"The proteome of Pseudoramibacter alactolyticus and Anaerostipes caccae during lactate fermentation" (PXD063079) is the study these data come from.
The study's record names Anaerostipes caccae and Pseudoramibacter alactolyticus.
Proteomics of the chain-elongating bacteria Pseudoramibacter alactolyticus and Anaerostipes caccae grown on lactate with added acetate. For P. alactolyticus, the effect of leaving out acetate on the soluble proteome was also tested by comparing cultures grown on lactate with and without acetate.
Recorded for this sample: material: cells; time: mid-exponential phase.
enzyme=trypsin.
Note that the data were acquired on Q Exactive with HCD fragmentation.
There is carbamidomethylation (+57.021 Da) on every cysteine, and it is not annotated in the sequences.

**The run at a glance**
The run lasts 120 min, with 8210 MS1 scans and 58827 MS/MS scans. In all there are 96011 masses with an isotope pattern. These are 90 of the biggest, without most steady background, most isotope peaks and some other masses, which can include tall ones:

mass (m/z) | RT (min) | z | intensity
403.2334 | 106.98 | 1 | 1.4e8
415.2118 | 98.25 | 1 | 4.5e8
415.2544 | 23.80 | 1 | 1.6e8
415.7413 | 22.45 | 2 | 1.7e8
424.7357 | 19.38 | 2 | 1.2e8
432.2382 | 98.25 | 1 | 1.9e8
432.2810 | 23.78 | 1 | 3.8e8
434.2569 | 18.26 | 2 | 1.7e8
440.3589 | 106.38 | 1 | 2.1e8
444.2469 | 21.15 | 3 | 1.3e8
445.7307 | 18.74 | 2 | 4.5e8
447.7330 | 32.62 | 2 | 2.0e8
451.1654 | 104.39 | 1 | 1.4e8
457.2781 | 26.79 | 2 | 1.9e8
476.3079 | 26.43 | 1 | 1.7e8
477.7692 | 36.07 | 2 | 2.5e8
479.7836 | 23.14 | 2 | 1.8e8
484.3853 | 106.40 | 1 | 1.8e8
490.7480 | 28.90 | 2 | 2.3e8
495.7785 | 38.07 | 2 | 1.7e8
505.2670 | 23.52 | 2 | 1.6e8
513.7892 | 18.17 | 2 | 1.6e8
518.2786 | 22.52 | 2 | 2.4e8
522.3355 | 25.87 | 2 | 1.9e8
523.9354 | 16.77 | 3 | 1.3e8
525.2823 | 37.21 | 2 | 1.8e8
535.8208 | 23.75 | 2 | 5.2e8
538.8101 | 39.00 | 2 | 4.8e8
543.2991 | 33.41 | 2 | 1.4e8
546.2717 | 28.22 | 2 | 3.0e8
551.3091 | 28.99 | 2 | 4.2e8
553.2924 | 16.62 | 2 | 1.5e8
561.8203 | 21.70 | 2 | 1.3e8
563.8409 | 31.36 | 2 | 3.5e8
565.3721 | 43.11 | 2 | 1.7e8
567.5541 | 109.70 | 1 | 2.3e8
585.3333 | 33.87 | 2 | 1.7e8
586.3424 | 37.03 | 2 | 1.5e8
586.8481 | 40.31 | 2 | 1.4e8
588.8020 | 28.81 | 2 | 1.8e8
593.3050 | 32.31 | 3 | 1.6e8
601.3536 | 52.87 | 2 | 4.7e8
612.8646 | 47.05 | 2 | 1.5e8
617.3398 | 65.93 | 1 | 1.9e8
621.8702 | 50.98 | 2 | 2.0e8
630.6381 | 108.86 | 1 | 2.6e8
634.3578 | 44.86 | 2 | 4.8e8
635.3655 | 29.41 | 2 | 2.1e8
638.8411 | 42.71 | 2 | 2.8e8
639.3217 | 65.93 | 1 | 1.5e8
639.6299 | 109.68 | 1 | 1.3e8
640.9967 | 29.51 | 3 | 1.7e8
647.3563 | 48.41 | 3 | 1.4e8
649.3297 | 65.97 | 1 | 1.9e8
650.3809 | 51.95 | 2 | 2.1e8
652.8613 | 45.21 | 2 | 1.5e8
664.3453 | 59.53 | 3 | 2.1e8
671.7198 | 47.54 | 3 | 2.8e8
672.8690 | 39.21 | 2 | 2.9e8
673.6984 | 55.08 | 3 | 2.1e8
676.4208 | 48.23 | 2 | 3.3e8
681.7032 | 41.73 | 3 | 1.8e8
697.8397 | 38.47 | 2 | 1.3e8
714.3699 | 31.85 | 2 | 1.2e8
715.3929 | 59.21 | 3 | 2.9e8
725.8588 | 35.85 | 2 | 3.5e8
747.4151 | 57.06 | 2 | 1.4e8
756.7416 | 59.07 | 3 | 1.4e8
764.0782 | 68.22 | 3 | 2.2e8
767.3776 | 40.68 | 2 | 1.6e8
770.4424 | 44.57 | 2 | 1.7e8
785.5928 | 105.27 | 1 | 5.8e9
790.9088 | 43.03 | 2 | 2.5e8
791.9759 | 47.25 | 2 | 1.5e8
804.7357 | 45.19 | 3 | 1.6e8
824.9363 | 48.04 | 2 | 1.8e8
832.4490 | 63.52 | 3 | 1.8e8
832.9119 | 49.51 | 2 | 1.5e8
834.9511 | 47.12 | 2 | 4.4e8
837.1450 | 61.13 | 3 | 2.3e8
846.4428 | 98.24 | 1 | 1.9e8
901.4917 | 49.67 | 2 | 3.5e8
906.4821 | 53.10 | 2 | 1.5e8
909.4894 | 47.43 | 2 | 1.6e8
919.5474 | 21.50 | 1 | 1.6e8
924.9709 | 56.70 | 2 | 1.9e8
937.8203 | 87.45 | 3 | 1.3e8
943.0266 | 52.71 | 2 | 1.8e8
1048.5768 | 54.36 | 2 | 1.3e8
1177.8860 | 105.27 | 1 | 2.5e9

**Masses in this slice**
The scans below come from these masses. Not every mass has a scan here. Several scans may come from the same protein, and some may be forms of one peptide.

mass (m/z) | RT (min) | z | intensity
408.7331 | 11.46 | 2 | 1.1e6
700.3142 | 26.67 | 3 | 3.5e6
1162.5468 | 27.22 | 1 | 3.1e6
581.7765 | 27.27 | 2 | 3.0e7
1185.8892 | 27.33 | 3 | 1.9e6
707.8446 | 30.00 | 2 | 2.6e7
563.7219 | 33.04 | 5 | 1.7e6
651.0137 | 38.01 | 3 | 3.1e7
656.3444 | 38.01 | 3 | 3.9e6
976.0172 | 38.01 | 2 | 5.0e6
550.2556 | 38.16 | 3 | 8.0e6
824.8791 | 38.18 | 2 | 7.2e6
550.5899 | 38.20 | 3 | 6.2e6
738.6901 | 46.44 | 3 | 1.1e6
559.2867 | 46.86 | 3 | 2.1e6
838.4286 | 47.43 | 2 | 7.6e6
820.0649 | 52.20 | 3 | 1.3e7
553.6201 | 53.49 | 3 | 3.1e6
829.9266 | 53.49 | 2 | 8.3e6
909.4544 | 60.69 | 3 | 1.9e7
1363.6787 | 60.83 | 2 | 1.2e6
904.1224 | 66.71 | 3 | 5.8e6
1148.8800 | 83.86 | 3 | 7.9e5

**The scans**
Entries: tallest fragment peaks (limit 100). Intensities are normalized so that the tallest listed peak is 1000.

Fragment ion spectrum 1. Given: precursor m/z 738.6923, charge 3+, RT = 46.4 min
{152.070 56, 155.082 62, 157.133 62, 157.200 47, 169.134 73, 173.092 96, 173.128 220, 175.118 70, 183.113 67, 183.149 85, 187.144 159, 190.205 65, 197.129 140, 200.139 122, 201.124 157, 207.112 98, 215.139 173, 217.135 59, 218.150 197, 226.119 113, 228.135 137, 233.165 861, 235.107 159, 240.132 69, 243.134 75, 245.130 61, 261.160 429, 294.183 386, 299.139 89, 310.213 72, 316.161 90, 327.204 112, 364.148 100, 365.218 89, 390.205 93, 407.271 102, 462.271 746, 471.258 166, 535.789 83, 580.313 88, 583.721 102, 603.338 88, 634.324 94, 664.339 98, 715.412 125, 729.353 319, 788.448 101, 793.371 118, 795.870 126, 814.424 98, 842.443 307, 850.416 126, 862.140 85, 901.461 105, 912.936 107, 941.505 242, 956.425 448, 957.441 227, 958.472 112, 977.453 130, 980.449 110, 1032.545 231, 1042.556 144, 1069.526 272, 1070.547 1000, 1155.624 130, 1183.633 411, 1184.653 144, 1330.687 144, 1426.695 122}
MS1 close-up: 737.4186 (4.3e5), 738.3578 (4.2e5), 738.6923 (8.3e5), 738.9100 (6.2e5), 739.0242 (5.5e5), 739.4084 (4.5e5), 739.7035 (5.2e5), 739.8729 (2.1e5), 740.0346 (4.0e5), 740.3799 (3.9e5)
Peaks accounted for:
* 218.150 = y2
* 365.218 = y3
* 183.113 = y3++
* 462.271 = y4
* 664.339 = y6
* 793.371 = y7
* 956.425 = y8
* 1069.526 = y9
* 1426.695 = y12
* 261.160 = b2
* 390.205 = b3
* 200.139 = y2-H2O
* 201.124 = y2-NH3
* 233.165 = a2
* 364.148 = int EAY
* 471.258 = int DNKI
Best hit: FLEAYYDNKIYESDPFAK picked at isotope +1
Confidence: leaning
Runners-up: FLEAYYDN(deam)KIYESDPFAK - doubtful

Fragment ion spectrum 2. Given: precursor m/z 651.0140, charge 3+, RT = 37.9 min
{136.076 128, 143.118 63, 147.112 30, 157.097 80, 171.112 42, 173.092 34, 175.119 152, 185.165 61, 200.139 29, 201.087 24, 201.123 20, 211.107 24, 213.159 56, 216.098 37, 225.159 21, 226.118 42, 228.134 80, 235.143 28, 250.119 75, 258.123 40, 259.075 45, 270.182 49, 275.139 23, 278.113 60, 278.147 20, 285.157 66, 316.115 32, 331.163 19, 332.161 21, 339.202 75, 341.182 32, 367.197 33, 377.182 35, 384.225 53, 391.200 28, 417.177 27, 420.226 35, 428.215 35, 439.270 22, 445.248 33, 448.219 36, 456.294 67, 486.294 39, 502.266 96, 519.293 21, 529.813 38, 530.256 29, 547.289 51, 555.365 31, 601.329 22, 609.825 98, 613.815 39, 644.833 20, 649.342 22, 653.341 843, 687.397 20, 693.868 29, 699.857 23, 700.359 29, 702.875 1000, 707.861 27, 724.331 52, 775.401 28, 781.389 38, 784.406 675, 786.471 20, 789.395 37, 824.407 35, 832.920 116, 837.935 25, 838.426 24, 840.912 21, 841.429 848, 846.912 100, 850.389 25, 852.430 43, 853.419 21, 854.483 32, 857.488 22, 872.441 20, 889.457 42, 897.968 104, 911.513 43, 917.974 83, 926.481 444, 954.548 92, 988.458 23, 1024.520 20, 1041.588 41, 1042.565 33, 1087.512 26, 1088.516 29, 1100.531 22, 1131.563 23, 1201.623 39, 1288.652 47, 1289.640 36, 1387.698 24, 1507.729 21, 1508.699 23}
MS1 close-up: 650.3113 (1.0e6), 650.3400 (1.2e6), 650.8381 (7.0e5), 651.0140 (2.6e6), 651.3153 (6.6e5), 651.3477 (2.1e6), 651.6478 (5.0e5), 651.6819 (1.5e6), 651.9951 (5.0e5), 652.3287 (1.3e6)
Peaks accounted for:
* 175.119 = y1
* 456.294 = y4
* 555.365 = y5
* 486.294 = y8++
* 529.813 = y9++
* 609.825 = y10++
* 653.341 = y11++
* 702.875 = y12++
* 784.406 = y13++
* 841.429 = y14++
* 897.968 = y15++
* 926.481 = y16++
* 157.097 = b2
* 270.182 = b3
* 384.225 = b4
* 547.289 = b5
* 439.270 = y4-NH3
* 954.548 = y8-NH3
* 1041.588 = y9-NH3
* 1201.623 = y10-NH3
* 1288.652 = y11-NH3
* 644.833 = y11-NH3++
* 693.868 = y12-H2O++
* 775.401 = y13-H2O++
* 832.920 = y14-NH3++
* 889.457 = y15-NH3++
* 917.974 = y16-NH3++
* 367.197 = b4-NH3
* 519.293 = a5
* 143.118 = int GL-CO
* 171.112 = int GL
* 200.139 = int LN-CO
* 228.134 = int LN
* 250.119 = int NY-CO
* 278.113 = int NY
* 285.157 = int GLN
* 377.182 = int NYV
* 391.200 = int LNY
* 448.219 = int GLNY
* 136.076 = Imm-Y
Best hit: VGLNYVSCSPYRVPIAR
Confidence: confident

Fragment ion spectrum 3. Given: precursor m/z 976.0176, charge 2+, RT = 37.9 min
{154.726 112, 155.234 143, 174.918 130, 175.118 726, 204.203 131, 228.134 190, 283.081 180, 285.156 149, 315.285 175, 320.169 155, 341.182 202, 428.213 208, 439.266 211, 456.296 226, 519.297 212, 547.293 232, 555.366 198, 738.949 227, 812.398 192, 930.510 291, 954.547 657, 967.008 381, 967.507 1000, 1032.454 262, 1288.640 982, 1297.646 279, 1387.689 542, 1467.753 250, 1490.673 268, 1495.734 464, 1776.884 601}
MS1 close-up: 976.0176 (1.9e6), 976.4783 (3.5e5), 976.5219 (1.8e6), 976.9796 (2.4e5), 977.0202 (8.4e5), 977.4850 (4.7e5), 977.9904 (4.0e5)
The same neutral mass as scan 2, at another charge and at about the same time. Recurring here: scan 2's b5, y1, y4 and y5.
Peaks accounted for:
* 175.118 = y1
* 456.296 = y4
* 555.366 = y5
* 547.293 = b5
* 1495.734 = b13
* 1776.884 = b16
* 439.266 = y4-NH3
* 954.547 = y8-NH3
* 1288.640 = y11-NH3
* 1387.689 = y12-NH3
* 519.297 = a5
* 1467.753 = a13
* 967.008 = precursor-H2O++
* 967.507 = precursor-NH3++
* 228.134 = int LN
* 285.156 = int GLN
Best hit: VGLNYVSCSPYRVPIAR
Confidence: fairly confident

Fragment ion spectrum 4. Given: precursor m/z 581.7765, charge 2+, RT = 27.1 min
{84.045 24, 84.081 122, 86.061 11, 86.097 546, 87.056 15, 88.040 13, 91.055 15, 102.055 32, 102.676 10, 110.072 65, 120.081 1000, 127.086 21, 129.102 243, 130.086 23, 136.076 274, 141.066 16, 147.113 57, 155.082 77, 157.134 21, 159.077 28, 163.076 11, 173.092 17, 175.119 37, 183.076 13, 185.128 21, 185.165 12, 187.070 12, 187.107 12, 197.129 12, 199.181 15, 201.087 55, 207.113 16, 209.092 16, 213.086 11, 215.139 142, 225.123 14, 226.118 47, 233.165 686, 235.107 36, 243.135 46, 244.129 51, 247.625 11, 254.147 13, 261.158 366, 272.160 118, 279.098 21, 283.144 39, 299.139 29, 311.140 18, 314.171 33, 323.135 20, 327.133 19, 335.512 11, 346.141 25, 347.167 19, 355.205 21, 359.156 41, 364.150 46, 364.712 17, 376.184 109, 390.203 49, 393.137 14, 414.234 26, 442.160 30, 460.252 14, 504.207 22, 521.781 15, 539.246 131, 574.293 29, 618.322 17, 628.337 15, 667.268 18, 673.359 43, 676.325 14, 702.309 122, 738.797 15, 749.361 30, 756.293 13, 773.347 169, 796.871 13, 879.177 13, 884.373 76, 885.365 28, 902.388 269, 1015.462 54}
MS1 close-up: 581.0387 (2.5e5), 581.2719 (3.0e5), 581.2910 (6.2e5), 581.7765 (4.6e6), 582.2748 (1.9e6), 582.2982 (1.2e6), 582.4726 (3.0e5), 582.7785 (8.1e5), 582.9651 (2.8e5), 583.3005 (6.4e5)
Peaks accounted for:
* 147.113 = y1
* 376.184 = y3
* 539.246 = y4
* 702.309 = y5
* 773.347 = y6
* 1015.462 = y8
* 261.158 = b2
* 390.203 = b3
* 902.388 = b7
* 129.102 = y1-H2O
* 130.086 = y1-NH3
* 244.129 = y2-NH3
* 359.156 = y3-NH3
* 885.365 = y7-NH3
* 884.373 = b7-H2O
* 233.165 = a2
* 173.092 = int EA-CO
* 183.076 = int EA-H2O
* 201.087 = int EA
* 207.113 = int AY-CO
* 215.139 = int LE-CO
* 225.123 = int LE-H2O
* 235.107 = int AY
* 243.135 = int LE
* 279.098 = int YD
* 299.139 = int YY-CO
* 314.171 = int LEA
* 327.133 = int YY
* 346.141 = int EAY-H2O
* 364.150 = int EAY
* 393.137 = int YDN
* 442.160 = int YYD
* 84.045 = Imm-E-H2O
* 84.081 = Imm-K-NH3
* 86.097 = Imm-L/I
* 87.056 = Imm-N
* 88.040 = Imm-D
* 102.055 = Imm-E
* 120.081 = Imm-F
* 136.076 = Imm-Y
Best hit: FLEAYYDNK
Confidence: confident

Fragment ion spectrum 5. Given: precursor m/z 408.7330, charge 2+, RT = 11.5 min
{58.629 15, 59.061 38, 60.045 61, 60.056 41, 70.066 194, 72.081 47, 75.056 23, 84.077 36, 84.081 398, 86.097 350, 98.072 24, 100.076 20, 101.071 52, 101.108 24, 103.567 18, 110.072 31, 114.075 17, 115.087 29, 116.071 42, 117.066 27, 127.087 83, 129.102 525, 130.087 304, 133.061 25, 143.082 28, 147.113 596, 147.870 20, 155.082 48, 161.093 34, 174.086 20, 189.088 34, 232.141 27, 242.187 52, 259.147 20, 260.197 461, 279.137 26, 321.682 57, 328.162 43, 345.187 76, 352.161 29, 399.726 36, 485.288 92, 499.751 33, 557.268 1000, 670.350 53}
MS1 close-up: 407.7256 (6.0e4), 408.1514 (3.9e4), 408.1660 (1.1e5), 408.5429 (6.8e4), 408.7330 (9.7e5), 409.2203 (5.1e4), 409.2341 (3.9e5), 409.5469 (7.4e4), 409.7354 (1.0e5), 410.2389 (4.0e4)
Peaks accounted for:
* 147.113 = y1
* 260.197 = y2
* 189.088 = b2
* 345.187 = b3
* 557.268 = b5
* 279.137 = b5++
* 670.350 = b6
* 129.102 = y1-H2O
* 130.087 = y1-NH3
* 242.187 = y2-H2O
* 328.162 = b3-NH3
* 60.045 = a1
* 161.093 = a2
* 399.726 = precursor-H2O++
* 70.066 = Imm-P
* 84.081 = Imm-K-NH3
* 86.097 = Imm-L/I
* 101.108 = Imm-K
Best hit: STRPDIK
Confidence: fairly confident

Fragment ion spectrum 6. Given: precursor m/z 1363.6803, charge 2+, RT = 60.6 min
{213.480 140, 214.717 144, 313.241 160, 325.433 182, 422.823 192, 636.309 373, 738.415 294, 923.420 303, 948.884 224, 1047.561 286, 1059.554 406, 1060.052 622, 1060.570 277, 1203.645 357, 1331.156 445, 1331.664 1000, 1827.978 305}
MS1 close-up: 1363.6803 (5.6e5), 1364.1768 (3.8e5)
Peaks accounted for:
* 636.309 = y6
* 1047.561 = y10
* 1203.645 = y12
* 1059.554 = y20++
* 923.420 = b8
* 1060.052 = y20++ M+1
Best hit: IYESDPFAKLDQDGVGQLIAM(ox)AAEK picked at isotope +1
Confidence: tentative

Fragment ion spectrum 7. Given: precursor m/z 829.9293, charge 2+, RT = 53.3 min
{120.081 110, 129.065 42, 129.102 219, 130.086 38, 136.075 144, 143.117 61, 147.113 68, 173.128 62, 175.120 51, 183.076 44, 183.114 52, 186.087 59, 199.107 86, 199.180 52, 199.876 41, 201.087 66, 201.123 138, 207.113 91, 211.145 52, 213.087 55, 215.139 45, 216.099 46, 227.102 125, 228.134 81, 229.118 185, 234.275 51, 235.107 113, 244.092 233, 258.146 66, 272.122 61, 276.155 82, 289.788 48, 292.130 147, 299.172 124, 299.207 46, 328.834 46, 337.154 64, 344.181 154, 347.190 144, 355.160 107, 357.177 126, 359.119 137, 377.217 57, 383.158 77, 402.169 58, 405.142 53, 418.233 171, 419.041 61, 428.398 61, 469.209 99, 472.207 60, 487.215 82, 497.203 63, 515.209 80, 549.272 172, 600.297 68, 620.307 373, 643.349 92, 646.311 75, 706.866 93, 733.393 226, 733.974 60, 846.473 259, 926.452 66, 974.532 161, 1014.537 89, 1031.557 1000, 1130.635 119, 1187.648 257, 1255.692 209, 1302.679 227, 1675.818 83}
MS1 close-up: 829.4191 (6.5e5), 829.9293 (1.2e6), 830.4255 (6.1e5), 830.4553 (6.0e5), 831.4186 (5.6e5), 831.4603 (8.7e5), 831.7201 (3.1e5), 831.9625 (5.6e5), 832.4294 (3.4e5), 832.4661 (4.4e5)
Peaks accounted for:
* 147.113 = y1
* 276.155 = y2
* 347.190 = y3
* 418.233 = y4
* 549.272 = y5
* 620.307 = y6
* 733.393 = y7
* 846.473 = y8
* 974.532 = y9
* 1031.557 = y10
* 1130.635 = y11
* 1187.648 = y12
* 1302.679 = y13
* 229.118 = b2
* 357.177 = b3
* 472.207 = b4
* 926.452 = b9
* 129.102 = y1-H2O
* 130.086 = y1-NH3
* 258.146 = y2-H2O
* 1014.537 = y10-NH3
* 706.866 = y14-H2O++
* 201.123 = a2
* 183.076 = int AE-H2O
* 186.087 = int GQ
* 201.087 = int AE
* 216.099 = int DQ-CO
* 244.092 = int DQ
* 272.122 = int DGV
* 299.172 = int GQL
* 359.119 = int DQD
Best hit: LDQDGVGQLIAMAAEK
Confidence: confident

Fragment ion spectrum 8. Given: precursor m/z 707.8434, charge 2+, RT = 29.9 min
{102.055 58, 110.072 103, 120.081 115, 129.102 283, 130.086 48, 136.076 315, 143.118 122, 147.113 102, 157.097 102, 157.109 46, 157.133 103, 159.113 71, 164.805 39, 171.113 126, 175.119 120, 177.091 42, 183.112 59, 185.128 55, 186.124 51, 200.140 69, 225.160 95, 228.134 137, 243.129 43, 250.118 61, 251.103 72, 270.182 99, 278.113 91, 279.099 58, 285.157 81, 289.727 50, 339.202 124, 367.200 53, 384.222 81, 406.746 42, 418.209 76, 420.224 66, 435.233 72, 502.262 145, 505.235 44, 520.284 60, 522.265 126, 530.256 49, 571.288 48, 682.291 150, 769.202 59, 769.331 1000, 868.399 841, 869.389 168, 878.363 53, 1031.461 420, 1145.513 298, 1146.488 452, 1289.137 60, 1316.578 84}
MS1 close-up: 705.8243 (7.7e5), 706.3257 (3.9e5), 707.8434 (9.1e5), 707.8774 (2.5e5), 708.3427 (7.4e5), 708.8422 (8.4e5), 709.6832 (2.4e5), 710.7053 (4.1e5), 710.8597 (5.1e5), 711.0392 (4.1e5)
Compared with scan 2, this peptide measures about 536.35 Da lighter. Shared peaks include scan 2's b2, b3, b4 and y1.
Peaks accounted for:
* 175.119 = y1
* 435.233 = y3
* 522.265 = y4
* 682.291 = y5
* 769.331 = y6
* 868.399 = y7
* 1031.461 = y8
* 1145.513 = y9
* 157.097 = b2
* 270.182 = b3
* 384.222 = b4
* 157.109 = y1-H2O
* 418.209 = y3-NH3
* 505.235 = y4-NH3
* 367.200 = b4-NH3
* 530.256 = b5-NH3
* 129.102 = a2
* 143.118 = int GL-CO
* 171.113 = int GL
* 200.140 = int LN-CO
* 228.134 = int LN
* 250.118 = int NY-CO
* 278.113 = int NY
* 285.157 = int GLN
* 136.076 = Imm-Y
Best hit: VGLNYVSCSPYR
Confidence: confident

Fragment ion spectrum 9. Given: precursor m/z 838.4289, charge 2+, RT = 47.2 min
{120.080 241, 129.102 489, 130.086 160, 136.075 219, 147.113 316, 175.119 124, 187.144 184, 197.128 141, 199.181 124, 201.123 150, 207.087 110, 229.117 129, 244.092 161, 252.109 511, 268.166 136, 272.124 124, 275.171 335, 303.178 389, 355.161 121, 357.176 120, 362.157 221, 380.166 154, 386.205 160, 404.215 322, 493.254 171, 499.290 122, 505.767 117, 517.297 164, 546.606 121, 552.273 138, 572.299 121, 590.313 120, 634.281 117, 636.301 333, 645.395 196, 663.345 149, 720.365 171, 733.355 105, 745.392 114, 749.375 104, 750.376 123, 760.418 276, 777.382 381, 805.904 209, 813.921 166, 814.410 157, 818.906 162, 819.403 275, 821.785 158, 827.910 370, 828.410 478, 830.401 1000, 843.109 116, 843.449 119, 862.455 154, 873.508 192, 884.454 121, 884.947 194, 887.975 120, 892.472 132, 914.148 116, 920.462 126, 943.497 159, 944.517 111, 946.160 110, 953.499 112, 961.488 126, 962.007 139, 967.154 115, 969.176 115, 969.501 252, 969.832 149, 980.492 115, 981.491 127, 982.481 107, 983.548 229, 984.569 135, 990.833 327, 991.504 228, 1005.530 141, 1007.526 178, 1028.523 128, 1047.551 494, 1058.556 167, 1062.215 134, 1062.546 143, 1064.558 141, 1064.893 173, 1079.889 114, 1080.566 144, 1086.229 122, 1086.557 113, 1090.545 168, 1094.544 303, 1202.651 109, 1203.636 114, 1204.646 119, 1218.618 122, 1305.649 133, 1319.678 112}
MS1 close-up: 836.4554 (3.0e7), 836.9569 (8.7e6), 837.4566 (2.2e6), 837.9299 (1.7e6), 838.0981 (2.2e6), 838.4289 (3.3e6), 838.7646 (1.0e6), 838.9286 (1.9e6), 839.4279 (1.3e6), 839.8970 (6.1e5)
Peaks accounted for:
* 147.113 = y1
* 636.301 = y6
* 749.375 = y7
* 862.455 = y8
* 1047.551 = y10
* 1203.636 = y12
* 229.117 = b2
* 357.176 = b3
* 129.102 = y1-H2O
* 130.086 = y1-NH3
* 572.299 = y6-CH4SO
* 983.548 = y10-CH4SO
* 201.123 = a2
* 750.376 = y7 M+1
* 1204.646 = y12 M+1
Best hit: LDQDGVGQLIAM(ox)AAEK picked at isotope +1
Confidence: fairly confident

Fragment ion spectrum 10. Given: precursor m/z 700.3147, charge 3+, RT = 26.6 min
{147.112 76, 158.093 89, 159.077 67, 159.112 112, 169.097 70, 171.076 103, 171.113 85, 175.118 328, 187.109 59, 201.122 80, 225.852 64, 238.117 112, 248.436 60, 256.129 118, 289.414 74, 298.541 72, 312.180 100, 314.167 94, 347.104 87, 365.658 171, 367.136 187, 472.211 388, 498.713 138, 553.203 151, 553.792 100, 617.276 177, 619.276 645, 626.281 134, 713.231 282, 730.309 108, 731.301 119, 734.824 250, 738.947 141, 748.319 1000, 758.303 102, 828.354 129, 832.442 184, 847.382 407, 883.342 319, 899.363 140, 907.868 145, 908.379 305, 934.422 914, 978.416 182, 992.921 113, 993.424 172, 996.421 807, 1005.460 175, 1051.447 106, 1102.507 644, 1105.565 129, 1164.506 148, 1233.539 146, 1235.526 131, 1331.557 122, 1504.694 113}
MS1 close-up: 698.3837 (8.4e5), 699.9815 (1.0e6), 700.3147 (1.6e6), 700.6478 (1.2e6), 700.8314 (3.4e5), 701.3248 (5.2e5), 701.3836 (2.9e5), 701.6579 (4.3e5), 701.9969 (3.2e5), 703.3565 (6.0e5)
Peaks accounted for:
* 175.118 = y1
* 312.180 = y2
* 472.211 = y3
* 619.276 = y4
* 748.319 = y5
* 847.382 = y6
* 934.422 = y7
* 1005.460 = y8
* 1102.507 = y9
* 734.824 = y13++
* 907.868 = y16++
* 992.921 = y18++
* 171.113 = b2
* 996.421 = b10
* 498.713 = b10++
* 1164.506 = b12
* 626.281 = b13++
* 158.093 = y1-NH3
* 730.309 = y5-H2O
* 731.301 = y5-NH3
* 365.658 = y5-H2O++
* 899.363 = y16-NH3++
* 978.416 = b10-H2O
* 1233.539 = b13-H2O
* 617.276 = b13-H2O++
* 159.077 = int AS
* 159.112 = int SV-CO
* 169.097 = int PA
* 187.109 = int SV
* 238.117 = int PAS-H2O
* 256.129 = int PAS
* 347.104 = int CGE
* 367.136 = int HGGD
* 993.424 = y18++ M+1
Best hit: LGICGEHGGDPASVEFCHR picked at isotope +1
Confidence: confident

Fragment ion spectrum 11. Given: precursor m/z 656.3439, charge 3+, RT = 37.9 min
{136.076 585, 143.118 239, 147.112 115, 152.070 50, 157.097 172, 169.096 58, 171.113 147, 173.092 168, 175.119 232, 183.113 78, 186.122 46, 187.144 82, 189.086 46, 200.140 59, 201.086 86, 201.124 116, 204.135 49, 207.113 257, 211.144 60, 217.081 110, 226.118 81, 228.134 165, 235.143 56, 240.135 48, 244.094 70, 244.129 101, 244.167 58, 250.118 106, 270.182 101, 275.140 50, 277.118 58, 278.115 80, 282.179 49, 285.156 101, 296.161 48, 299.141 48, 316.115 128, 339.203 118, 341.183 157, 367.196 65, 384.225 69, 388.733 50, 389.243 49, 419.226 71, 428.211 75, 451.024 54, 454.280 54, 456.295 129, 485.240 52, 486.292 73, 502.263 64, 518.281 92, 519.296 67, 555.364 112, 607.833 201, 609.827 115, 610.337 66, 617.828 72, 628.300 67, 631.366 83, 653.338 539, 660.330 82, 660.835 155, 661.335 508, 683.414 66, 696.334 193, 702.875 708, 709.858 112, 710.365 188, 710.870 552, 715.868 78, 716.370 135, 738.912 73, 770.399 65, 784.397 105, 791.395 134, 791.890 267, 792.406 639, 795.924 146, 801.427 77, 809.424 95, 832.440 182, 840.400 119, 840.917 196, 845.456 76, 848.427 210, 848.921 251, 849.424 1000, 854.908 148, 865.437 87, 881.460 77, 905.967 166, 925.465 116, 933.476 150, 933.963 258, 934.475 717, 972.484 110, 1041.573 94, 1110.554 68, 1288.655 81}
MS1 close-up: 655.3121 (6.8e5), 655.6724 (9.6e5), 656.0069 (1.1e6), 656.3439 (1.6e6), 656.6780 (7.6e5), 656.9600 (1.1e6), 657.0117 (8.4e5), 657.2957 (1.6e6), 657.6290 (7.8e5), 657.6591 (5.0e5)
Peaks accounted for: none
Best hit: unknown

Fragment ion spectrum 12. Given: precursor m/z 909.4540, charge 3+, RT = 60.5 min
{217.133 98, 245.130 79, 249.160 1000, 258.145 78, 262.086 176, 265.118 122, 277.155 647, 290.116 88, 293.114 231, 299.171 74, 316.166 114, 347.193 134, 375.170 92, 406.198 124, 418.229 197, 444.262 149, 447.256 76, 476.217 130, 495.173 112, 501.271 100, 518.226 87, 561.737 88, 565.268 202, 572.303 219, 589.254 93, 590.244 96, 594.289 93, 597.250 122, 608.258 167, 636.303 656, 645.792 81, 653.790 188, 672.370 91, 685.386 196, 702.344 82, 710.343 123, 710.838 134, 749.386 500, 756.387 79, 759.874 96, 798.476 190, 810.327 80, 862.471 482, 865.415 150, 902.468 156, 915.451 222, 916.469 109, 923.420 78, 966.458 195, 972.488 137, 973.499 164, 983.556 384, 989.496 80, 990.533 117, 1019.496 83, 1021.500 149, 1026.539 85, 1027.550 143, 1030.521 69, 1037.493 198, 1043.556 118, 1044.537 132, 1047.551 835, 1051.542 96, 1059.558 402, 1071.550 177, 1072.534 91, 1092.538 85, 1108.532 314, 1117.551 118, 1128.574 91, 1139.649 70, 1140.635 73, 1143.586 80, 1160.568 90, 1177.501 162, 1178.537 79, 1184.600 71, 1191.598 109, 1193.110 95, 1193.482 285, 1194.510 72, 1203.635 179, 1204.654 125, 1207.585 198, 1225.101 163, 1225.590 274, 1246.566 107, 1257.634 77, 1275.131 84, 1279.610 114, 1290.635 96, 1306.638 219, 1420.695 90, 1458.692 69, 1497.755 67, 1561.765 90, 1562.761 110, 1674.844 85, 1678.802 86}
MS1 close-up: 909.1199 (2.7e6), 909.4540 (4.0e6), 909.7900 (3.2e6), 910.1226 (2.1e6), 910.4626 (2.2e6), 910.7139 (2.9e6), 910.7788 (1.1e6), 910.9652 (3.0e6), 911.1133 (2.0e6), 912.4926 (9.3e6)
Peaks accounted for:
* 347.193 = y3
* 418.229 = y4
* 565.268 = y5
* 636.303 = y6
* 749.386 = y7
* 862.471 = y8
* 990.533 = y9
* 1047.551 = y10
* 1203.635 = y12
* 1561.765 = y15
* 1674.844 = y16
* 1059.558 = y20++
* 1160.568 = y22++
* 1225.101 = y23++
* 1306.638 = y24++
* 277.155 = b2
* 406.198 = b3
* 608.258 = b5
* 923.420 = b8
* 1279.610 = b11
* 1678.802 = b15
* 1225.590 = b23++
* 258.145 = y2-H2O
* 501.271 = y5-CH4SO
* 572.303 = y6-CH4SO
* 685.386 = y7-CH4SO
* 798.476 = y8-CH4SO
* 973.499 = y9-NH3
* 983.556 = y10-CH4SO
* 1030.521 = y10-NH3
* 1139.649 = y12-CH4SO
* 1497.755 = y15-CH4SO
* 1027.550 = y20-CH4SO++
* 1128.574 = y22-CH4SO++
* 590.244 = b5-H2O
* 1072.534 = b20-NH3++
* 249.160 = a2
* 217.133 = int PF-CO
* 245.130 = int PF
* 265.118 = int YE-CO
* 290.116 = int AM(ox)A
* 293.114 = int YE
* 299.171 = int GQL
* 316.166 = int PFA
* 444.262 = int PFAK
* 495.173 = int YESD
* 672.370 = int PFAKLD
* 1562.761 = y15 M+1
Best hit: IYESDPFAKLDQDGVGQLIAM(ox)AAEK picked at isotope +1
Confidence: confident

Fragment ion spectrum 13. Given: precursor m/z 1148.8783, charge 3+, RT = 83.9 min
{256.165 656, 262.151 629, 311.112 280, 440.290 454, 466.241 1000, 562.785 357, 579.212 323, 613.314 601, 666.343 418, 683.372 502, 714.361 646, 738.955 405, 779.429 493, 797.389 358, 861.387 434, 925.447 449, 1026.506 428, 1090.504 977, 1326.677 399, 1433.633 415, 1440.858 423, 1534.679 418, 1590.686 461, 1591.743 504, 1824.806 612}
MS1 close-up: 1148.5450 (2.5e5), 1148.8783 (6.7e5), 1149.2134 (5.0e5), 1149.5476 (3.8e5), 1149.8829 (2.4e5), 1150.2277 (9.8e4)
Peaks accounted for:
* 262.151 = y2
* 466.241 = y4
* 613.314 = y5
* 714.361 = y6
* 861.387 = y7
* 1090.504 = y9
* 1433.633 = y12
* 1534.679 = y13
* 256.165 = b3
* 440.290 = b5
* 683.372 = b7
* 797.389 = y7-CH4SO
* 925.447 = y8-CH4SO
* 1026.506 = y9-CH4SO
* 666.343 = b7-NH3
* 779.429 = b8-NH3
Best hit: AALLANEIAEEAEFFSFGTN(deam)DLTQM(ox)TFGFSR
Confidence: tentative
Runners-up: AALLANEIAEEAEFFSFGTNDLTQM(ox)TFGFSR picked at isotope +1 - tentative

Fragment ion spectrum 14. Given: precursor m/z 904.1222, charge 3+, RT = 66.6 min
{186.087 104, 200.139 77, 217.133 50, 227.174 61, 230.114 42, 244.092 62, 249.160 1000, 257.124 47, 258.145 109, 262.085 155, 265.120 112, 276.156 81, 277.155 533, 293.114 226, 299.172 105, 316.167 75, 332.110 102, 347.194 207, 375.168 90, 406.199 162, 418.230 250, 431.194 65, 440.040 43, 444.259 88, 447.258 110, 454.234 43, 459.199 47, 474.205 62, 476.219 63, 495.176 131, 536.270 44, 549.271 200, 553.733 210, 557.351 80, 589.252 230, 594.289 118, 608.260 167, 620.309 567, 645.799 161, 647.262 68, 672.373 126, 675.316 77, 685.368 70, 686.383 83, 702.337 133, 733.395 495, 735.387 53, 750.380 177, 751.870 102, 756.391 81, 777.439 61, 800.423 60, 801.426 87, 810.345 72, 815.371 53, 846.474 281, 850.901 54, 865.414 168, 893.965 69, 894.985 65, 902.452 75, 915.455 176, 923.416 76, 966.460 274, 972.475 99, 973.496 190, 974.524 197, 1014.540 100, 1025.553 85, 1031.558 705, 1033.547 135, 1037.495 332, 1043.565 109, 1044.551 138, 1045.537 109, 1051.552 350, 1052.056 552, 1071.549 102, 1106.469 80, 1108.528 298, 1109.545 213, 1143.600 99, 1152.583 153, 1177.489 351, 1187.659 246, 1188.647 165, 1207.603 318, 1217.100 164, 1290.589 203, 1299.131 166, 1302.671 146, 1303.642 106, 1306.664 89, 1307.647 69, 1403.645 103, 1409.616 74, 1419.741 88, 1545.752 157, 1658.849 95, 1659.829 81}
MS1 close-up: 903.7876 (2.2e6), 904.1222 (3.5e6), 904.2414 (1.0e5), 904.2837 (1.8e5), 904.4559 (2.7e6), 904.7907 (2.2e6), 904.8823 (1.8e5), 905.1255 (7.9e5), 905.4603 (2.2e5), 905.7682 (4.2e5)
Peaks accounted for:
* 276.156 = y2
* 347.194 = y3
* 418.230 = y4
* 549.271 = y5
* 620.309 = y6
* 733.395 = y7
* 846.474 = y8
* 974.524 = y9
* 1031.558 = y10
* 1187.659 = y12
* 1302.671 = y13
* 1545.752 = y15
* 1658.849 = y16
* 893.965 = y17++
* 1051.552 = y20++
* 1152.583 = y22++
* 1217.100 = y23++
* 277.155 = b2
* 406.199 = b3
* 608.260 = b5
* 923.416 = b8
* 1045.537 = b19++
* 258.145 = y2-H2O
* 1014.540 = y10-NH3
* 249.160 = a2
* 186.087 = int GQ
* 200.139 = int AK
* 227.174 = int LI
* 244.092 = int DQ
* 265.120 = int YE-CO
* 293.114 = int YE
* 299.172 = int GQL
* 316.167 = int PFA
* 332.110 = int ESD
* 431.194 = int DPFA
* 444.259 = int PFAK
* 495.176 = int YESD
* 672.373 = int PFAKLD
* 1052.056 = y20++ M+1
Best hit: IYESDPFAKLDQDGVGQLIAMAAEK picked at isotope +1
Confidence: confident

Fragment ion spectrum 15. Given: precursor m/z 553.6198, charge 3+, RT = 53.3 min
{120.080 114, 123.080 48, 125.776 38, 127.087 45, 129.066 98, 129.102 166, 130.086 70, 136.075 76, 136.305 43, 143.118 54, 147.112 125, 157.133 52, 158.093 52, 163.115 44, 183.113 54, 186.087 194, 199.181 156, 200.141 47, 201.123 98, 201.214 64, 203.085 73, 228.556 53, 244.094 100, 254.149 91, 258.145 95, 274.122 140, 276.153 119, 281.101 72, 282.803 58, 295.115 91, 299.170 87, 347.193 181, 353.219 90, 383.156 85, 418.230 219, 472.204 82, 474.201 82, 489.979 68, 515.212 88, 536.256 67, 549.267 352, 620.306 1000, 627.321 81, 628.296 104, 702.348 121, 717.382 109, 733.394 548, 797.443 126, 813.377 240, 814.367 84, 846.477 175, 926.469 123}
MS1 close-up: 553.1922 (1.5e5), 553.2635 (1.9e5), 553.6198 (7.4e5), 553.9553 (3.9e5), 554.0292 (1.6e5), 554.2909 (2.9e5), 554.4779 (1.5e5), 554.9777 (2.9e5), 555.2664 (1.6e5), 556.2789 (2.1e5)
The same neutral mass as scan 7, in a different charge state and at about the same time. Recurring here: scan 7's y1, y2, y3, y4, y5, y6, y7 and y8.
Peaks accounted for:
* 147.112 = y1
* 276.153 = y2
* 347.193 = y3
* 418.230 = y4
* 549.267 = y5
* 620.306 = y6
* 733.394 = y7
* 846.477 = y8
* 472.204 = b4
* 628.296 = b6
* 813.377 = b8
* 926.469 = b9
* 129.102 = y1-H2O
* 130.086 = y1-NH3
* 258.145 = y2-H2O
* 201.123 = a2
* 158.093 = int GQ-CO
* 186.087 = int GQ
* 203.085 = int AM
* 244.094 = int DQ
* 274.122 = int AMA
* 299.170 = int GQL
Best hit: LDQDGVGQLIAMAAEK
Confidence: confident

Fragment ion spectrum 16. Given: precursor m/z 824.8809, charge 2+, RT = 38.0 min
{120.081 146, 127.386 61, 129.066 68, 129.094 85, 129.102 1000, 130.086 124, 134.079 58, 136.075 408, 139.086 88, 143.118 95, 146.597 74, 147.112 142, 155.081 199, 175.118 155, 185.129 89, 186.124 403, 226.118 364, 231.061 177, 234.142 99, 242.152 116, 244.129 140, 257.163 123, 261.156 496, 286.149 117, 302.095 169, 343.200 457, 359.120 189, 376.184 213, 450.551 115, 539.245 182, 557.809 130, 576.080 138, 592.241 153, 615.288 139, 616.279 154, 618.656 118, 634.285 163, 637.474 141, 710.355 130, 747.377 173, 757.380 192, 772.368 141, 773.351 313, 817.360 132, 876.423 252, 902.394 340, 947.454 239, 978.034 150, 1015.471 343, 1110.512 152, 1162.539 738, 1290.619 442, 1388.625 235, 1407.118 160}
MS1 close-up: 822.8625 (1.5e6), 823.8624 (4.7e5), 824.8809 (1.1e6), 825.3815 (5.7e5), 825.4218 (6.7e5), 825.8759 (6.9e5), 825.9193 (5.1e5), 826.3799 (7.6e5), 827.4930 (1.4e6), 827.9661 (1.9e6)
Against scan 4, this peptide measures about 486.21 Da heavier. The peaks in common include that scan's y1, y3, y4, y6 and y8. Shifted by that mass: that scan's b2 to 747.377 (b7 here), b3 to 876.423 (b8 here), b7 to 1388.625 (b12 here).
Peaks accounted for:
* 147.112 = y1
* 261.156 = y2
* 376.184 = y3
* 539.245 = y4
* 773.351 = y6
* 902.394 = y7
* 1015.471 = y8
* 1162.539 = y9
* 1290.619 = y10
* 231.061 = b2
* 302.095 = b3
* 359.120 = b4
* 634.285 = b6
* 747.377 = b7
* 876.423 = b8
* 947.454 = b9
* 1110.512 = b10
* 1388.625 = b12
* 129.102 = y1-H2O
* 130.086 = y1-NH3
* 244.129 = y2-NH3
* 616.279 = b6-H2O
* 129.066 = int AG
* 186.124 = int GK
* 257.163 = int AGK
* 120.081 = Imm-F
* 136.075 = Imm-Y
Best hit: DDAGKFLEAYYDNK
Confidence: confident

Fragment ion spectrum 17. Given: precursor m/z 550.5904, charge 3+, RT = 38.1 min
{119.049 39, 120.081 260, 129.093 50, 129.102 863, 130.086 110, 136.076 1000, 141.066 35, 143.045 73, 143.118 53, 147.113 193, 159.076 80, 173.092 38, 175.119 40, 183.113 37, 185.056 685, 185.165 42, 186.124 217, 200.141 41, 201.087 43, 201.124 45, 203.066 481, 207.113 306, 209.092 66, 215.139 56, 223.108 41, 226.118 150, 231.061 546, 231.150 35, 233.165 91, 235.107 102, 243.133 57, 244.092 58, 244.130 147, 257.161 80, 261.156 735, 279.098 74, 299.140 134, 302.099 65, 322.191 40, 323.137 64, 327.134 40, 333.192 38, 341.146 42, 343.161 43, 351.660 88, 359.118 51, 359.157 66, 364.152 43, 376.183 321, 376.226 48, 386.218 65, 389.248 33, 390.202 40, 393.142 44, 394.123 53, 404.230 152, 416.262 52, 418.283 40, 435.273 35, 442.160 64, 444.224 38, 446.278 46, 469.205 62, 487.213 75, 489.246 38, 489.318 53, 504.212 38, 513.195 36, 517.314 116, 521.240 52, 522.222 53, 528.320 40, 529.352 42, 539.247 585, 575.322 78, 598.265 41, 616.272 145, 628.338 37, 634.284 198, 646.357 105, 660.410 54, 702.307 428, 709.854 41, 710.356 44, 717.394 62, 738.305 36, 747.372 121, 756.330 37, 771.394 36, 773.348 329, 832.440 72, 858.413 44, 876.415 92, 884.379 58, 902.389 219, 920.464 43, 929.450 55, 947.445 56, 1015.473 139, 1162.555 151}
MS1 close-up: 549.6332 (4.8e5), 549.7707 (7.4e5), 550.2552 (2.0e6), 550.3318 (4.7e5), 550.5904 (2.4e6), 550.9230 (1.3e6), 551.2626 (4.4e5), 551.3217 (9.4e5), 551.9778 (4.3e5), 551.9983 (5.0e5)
Peaks accounted for:
* 147.113 = y1
* 261.156 = y2
* 376.183 = y3
* 539.247 = y4
* 702.307 = y5
* 351.660 = y5++
* 773.348 = y6
* 902.389 = y7
* 1015.473 = y8
* 1162.555 = y9
* 709.854 = y12++
* 231.061 = b2
* 302.099 = b3
* 359.118 = b4
* 487.213 = b5
* 634.284 = b6
* 747.372 = b7
* 876.415 = b8
* 947.445 = b9
* 129.102 = y1-H2O
* 130.086 = y1-NH3
* 244.130 = y2-NH3
* 359.157 = y3-NH3
* 521.240 = y4-H2O
* 522.222 = y4-NH3
* 756.330 = y6-NH3
* 884.379 = y7-H2O
* 469.205 = b5-H2O
* 235.107 = b5-H2O++
* 616.272 = b6-H2O
* 929.450 = b9-H2O
* 203.066 = a2
* 173.092 = int EA-CO
* 186.124 = int GK
* 201.087 = int EA
* 215.139 = int LE-CO
* 243.133 = int LE
* 244.092 = int DAG
* 257.161 = int AGK
* 279.098 = int YD
* 299.140 = int YY-CO
* 327.134 = int YY
* 333.192 = int GKF
* 364.152 = int EAY
* 390.202 = int FLE
* 393.142 = int YDN
* 404.230 = int AGKF
* 442.160 = int YYD
* 446.278 = int GKFL
* 120.081 = Imm-F
* 136.076 = Imm-Y
* 710.356 = y12++ M+1
Best hit: DDAGKFLEAYYDNK picked at isotope +1
Confidence: confident

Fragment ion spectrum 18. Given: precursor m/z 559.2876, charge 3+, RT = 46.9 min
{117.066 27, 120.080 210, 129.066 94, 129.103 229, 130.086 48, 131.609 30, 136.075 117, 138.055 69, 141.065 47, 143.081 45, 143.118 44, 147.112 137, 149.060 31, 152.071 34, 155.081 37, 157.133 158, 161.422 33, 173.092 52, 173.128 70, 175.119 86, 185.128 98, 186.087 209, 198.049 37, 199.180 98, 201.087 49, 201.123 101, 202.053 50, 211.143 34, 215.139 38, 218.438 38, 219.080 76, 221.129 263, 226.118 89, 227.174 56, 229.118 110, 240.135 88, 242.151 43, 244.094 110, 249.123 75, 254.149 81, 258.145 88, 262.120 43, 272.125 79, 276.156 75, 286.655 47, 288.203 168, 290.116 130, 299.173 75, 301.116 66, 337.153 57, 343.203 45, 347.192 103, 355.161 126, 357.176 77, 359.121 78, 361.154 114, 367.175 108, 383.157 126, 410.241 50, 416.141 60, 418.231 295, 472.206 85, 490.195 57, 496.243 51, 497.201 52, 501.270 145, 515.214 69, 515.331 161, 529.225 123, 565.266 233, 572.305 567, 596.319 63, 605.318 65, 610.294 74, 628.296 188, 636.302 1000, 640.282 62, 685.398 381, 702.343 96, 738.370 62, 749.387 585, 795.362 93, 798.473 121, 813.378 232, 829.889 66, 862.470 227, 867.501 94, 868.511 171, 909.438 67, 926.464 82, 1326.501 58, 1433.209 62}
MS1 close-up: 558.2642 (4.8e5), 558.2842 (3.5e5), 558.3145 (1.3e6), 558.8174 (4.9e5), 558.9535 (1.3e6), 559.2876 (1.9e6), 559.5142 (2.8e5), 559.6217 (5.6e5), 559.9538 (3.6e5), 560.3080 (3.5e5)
Peaks accounted for:
* 147.112 = y1
* 276.156 = y2
* 347.192 = y3
* 418.231 = y4
* 565.266 = y5
* 636.302 = y6
* 749.387 = y7
* 862.470 = y8
* 229.118 = b2
* 357.176 = b3
* 472.206 = b4
* 529.225 = b5
* 628.296 = b6
* 813.378 = b8
* 926.464 = b9
* 129.103 = y1-H2O
* 130.086 = y1-NH3
* 258.145 = y2-H2O
* 501.270 = y5-CH4SO
* 572.305 = y6-CH4SO
* 798.473 = y8-CH4SO
* 795.362 = b8-H2O
* 909.438 = b9-NH3
* 201.123 = a2
* 272.125 = int DGV
* 290.116 = int AM(ox)A
* 299.173 = int GQL
* 301.116 = int QDG
* 359.121 = int DQD
* 361.154 = int AM(ox)AA
* 416.141 = int DQDG
Best hit: LDQDGVGQLIAM(ox)AAEK picked at isotope +1
Confidence: confident

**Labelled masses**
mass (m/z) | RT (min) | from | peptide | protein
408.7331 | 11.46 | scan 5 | STRPDIK | ppdK
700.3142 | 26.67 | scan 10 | LGICGEHGGDPASVEFCHR picked at isotope +1 | ppdK
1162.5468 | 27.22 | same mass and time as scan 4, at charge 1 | FLEAYYDNK | ppdK
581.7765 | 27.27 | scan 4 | FLEAYYDNK | ppdK
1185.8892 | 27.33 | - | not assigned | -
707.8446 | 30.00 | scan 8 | VGLNYVSCSPYR | ppdK
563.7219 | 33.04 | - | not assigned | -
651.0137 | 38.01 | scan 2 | VGLNYVSCSPYRVPIAR | ppdK
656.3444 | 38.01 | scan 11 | not assigned | -
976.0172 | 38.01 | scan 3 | VGLNYVSCSPYRVPIAR | ppdK
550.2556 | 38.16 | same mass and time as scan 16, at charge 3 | DDAGKFLEAYYDNK | ppdK
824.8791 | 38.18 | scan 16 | DDAGKFLEAYYDNK | ppdK
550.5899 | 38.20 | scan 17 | DDAGKFLEAYYDNK picked at isotope +1 | ppdK
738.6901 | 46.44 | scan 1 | FLEAYYDNKIYESDPFAK picked at isotope +1 (uncertain) | ppdK
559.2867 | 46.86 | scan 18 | LDQDGVGQLIAM(ox)AAEK picked at isotope +1 | ppdK
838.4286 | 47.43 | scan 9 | LDQDGVGQLIAM(ox)AAEK picked at isotope +1 | ppdK
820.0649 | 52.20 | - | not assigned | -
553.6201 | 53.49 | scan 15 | LDQDGVGQLIAMAAEK | ppdK
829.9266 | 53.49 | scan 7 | LDQDGVGQLIAMAAEK | ppdK
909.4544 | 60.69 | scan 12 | IYESDPFAKLDQDGVGQLIAM(ox)AAEK picked at isotope +1 | ppdK
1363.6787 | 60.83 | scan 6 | IYESDPFAKLDQDGVGQLIAM(ox)AAEK picked at isotope +1 (uncertain) | ppdK, if the peptide is right
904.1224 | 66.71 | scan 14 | IYESDPFAKLDQDGVGQLIAMAAEK picked at isotope +1 | ppdK
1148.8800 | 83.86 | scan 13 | AALLANEIAEEAEFFSFGTN(deam)DLTQM(ox)TFGFSR (uncertain) | ppdK

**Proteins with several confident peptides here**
- Scans 1, 2, 3, 4, 5, 7, 8, 9, 10, 12, 13, 14, 15, 16, 17 and 18: 10 peptides of Pyruvate, phosphate dikinase (ppdK, B0MAG9, Anaerostipes caccae). These scans cover residues 749-818 and 821-863 of its 874 residues. Scan 6 may belong here too.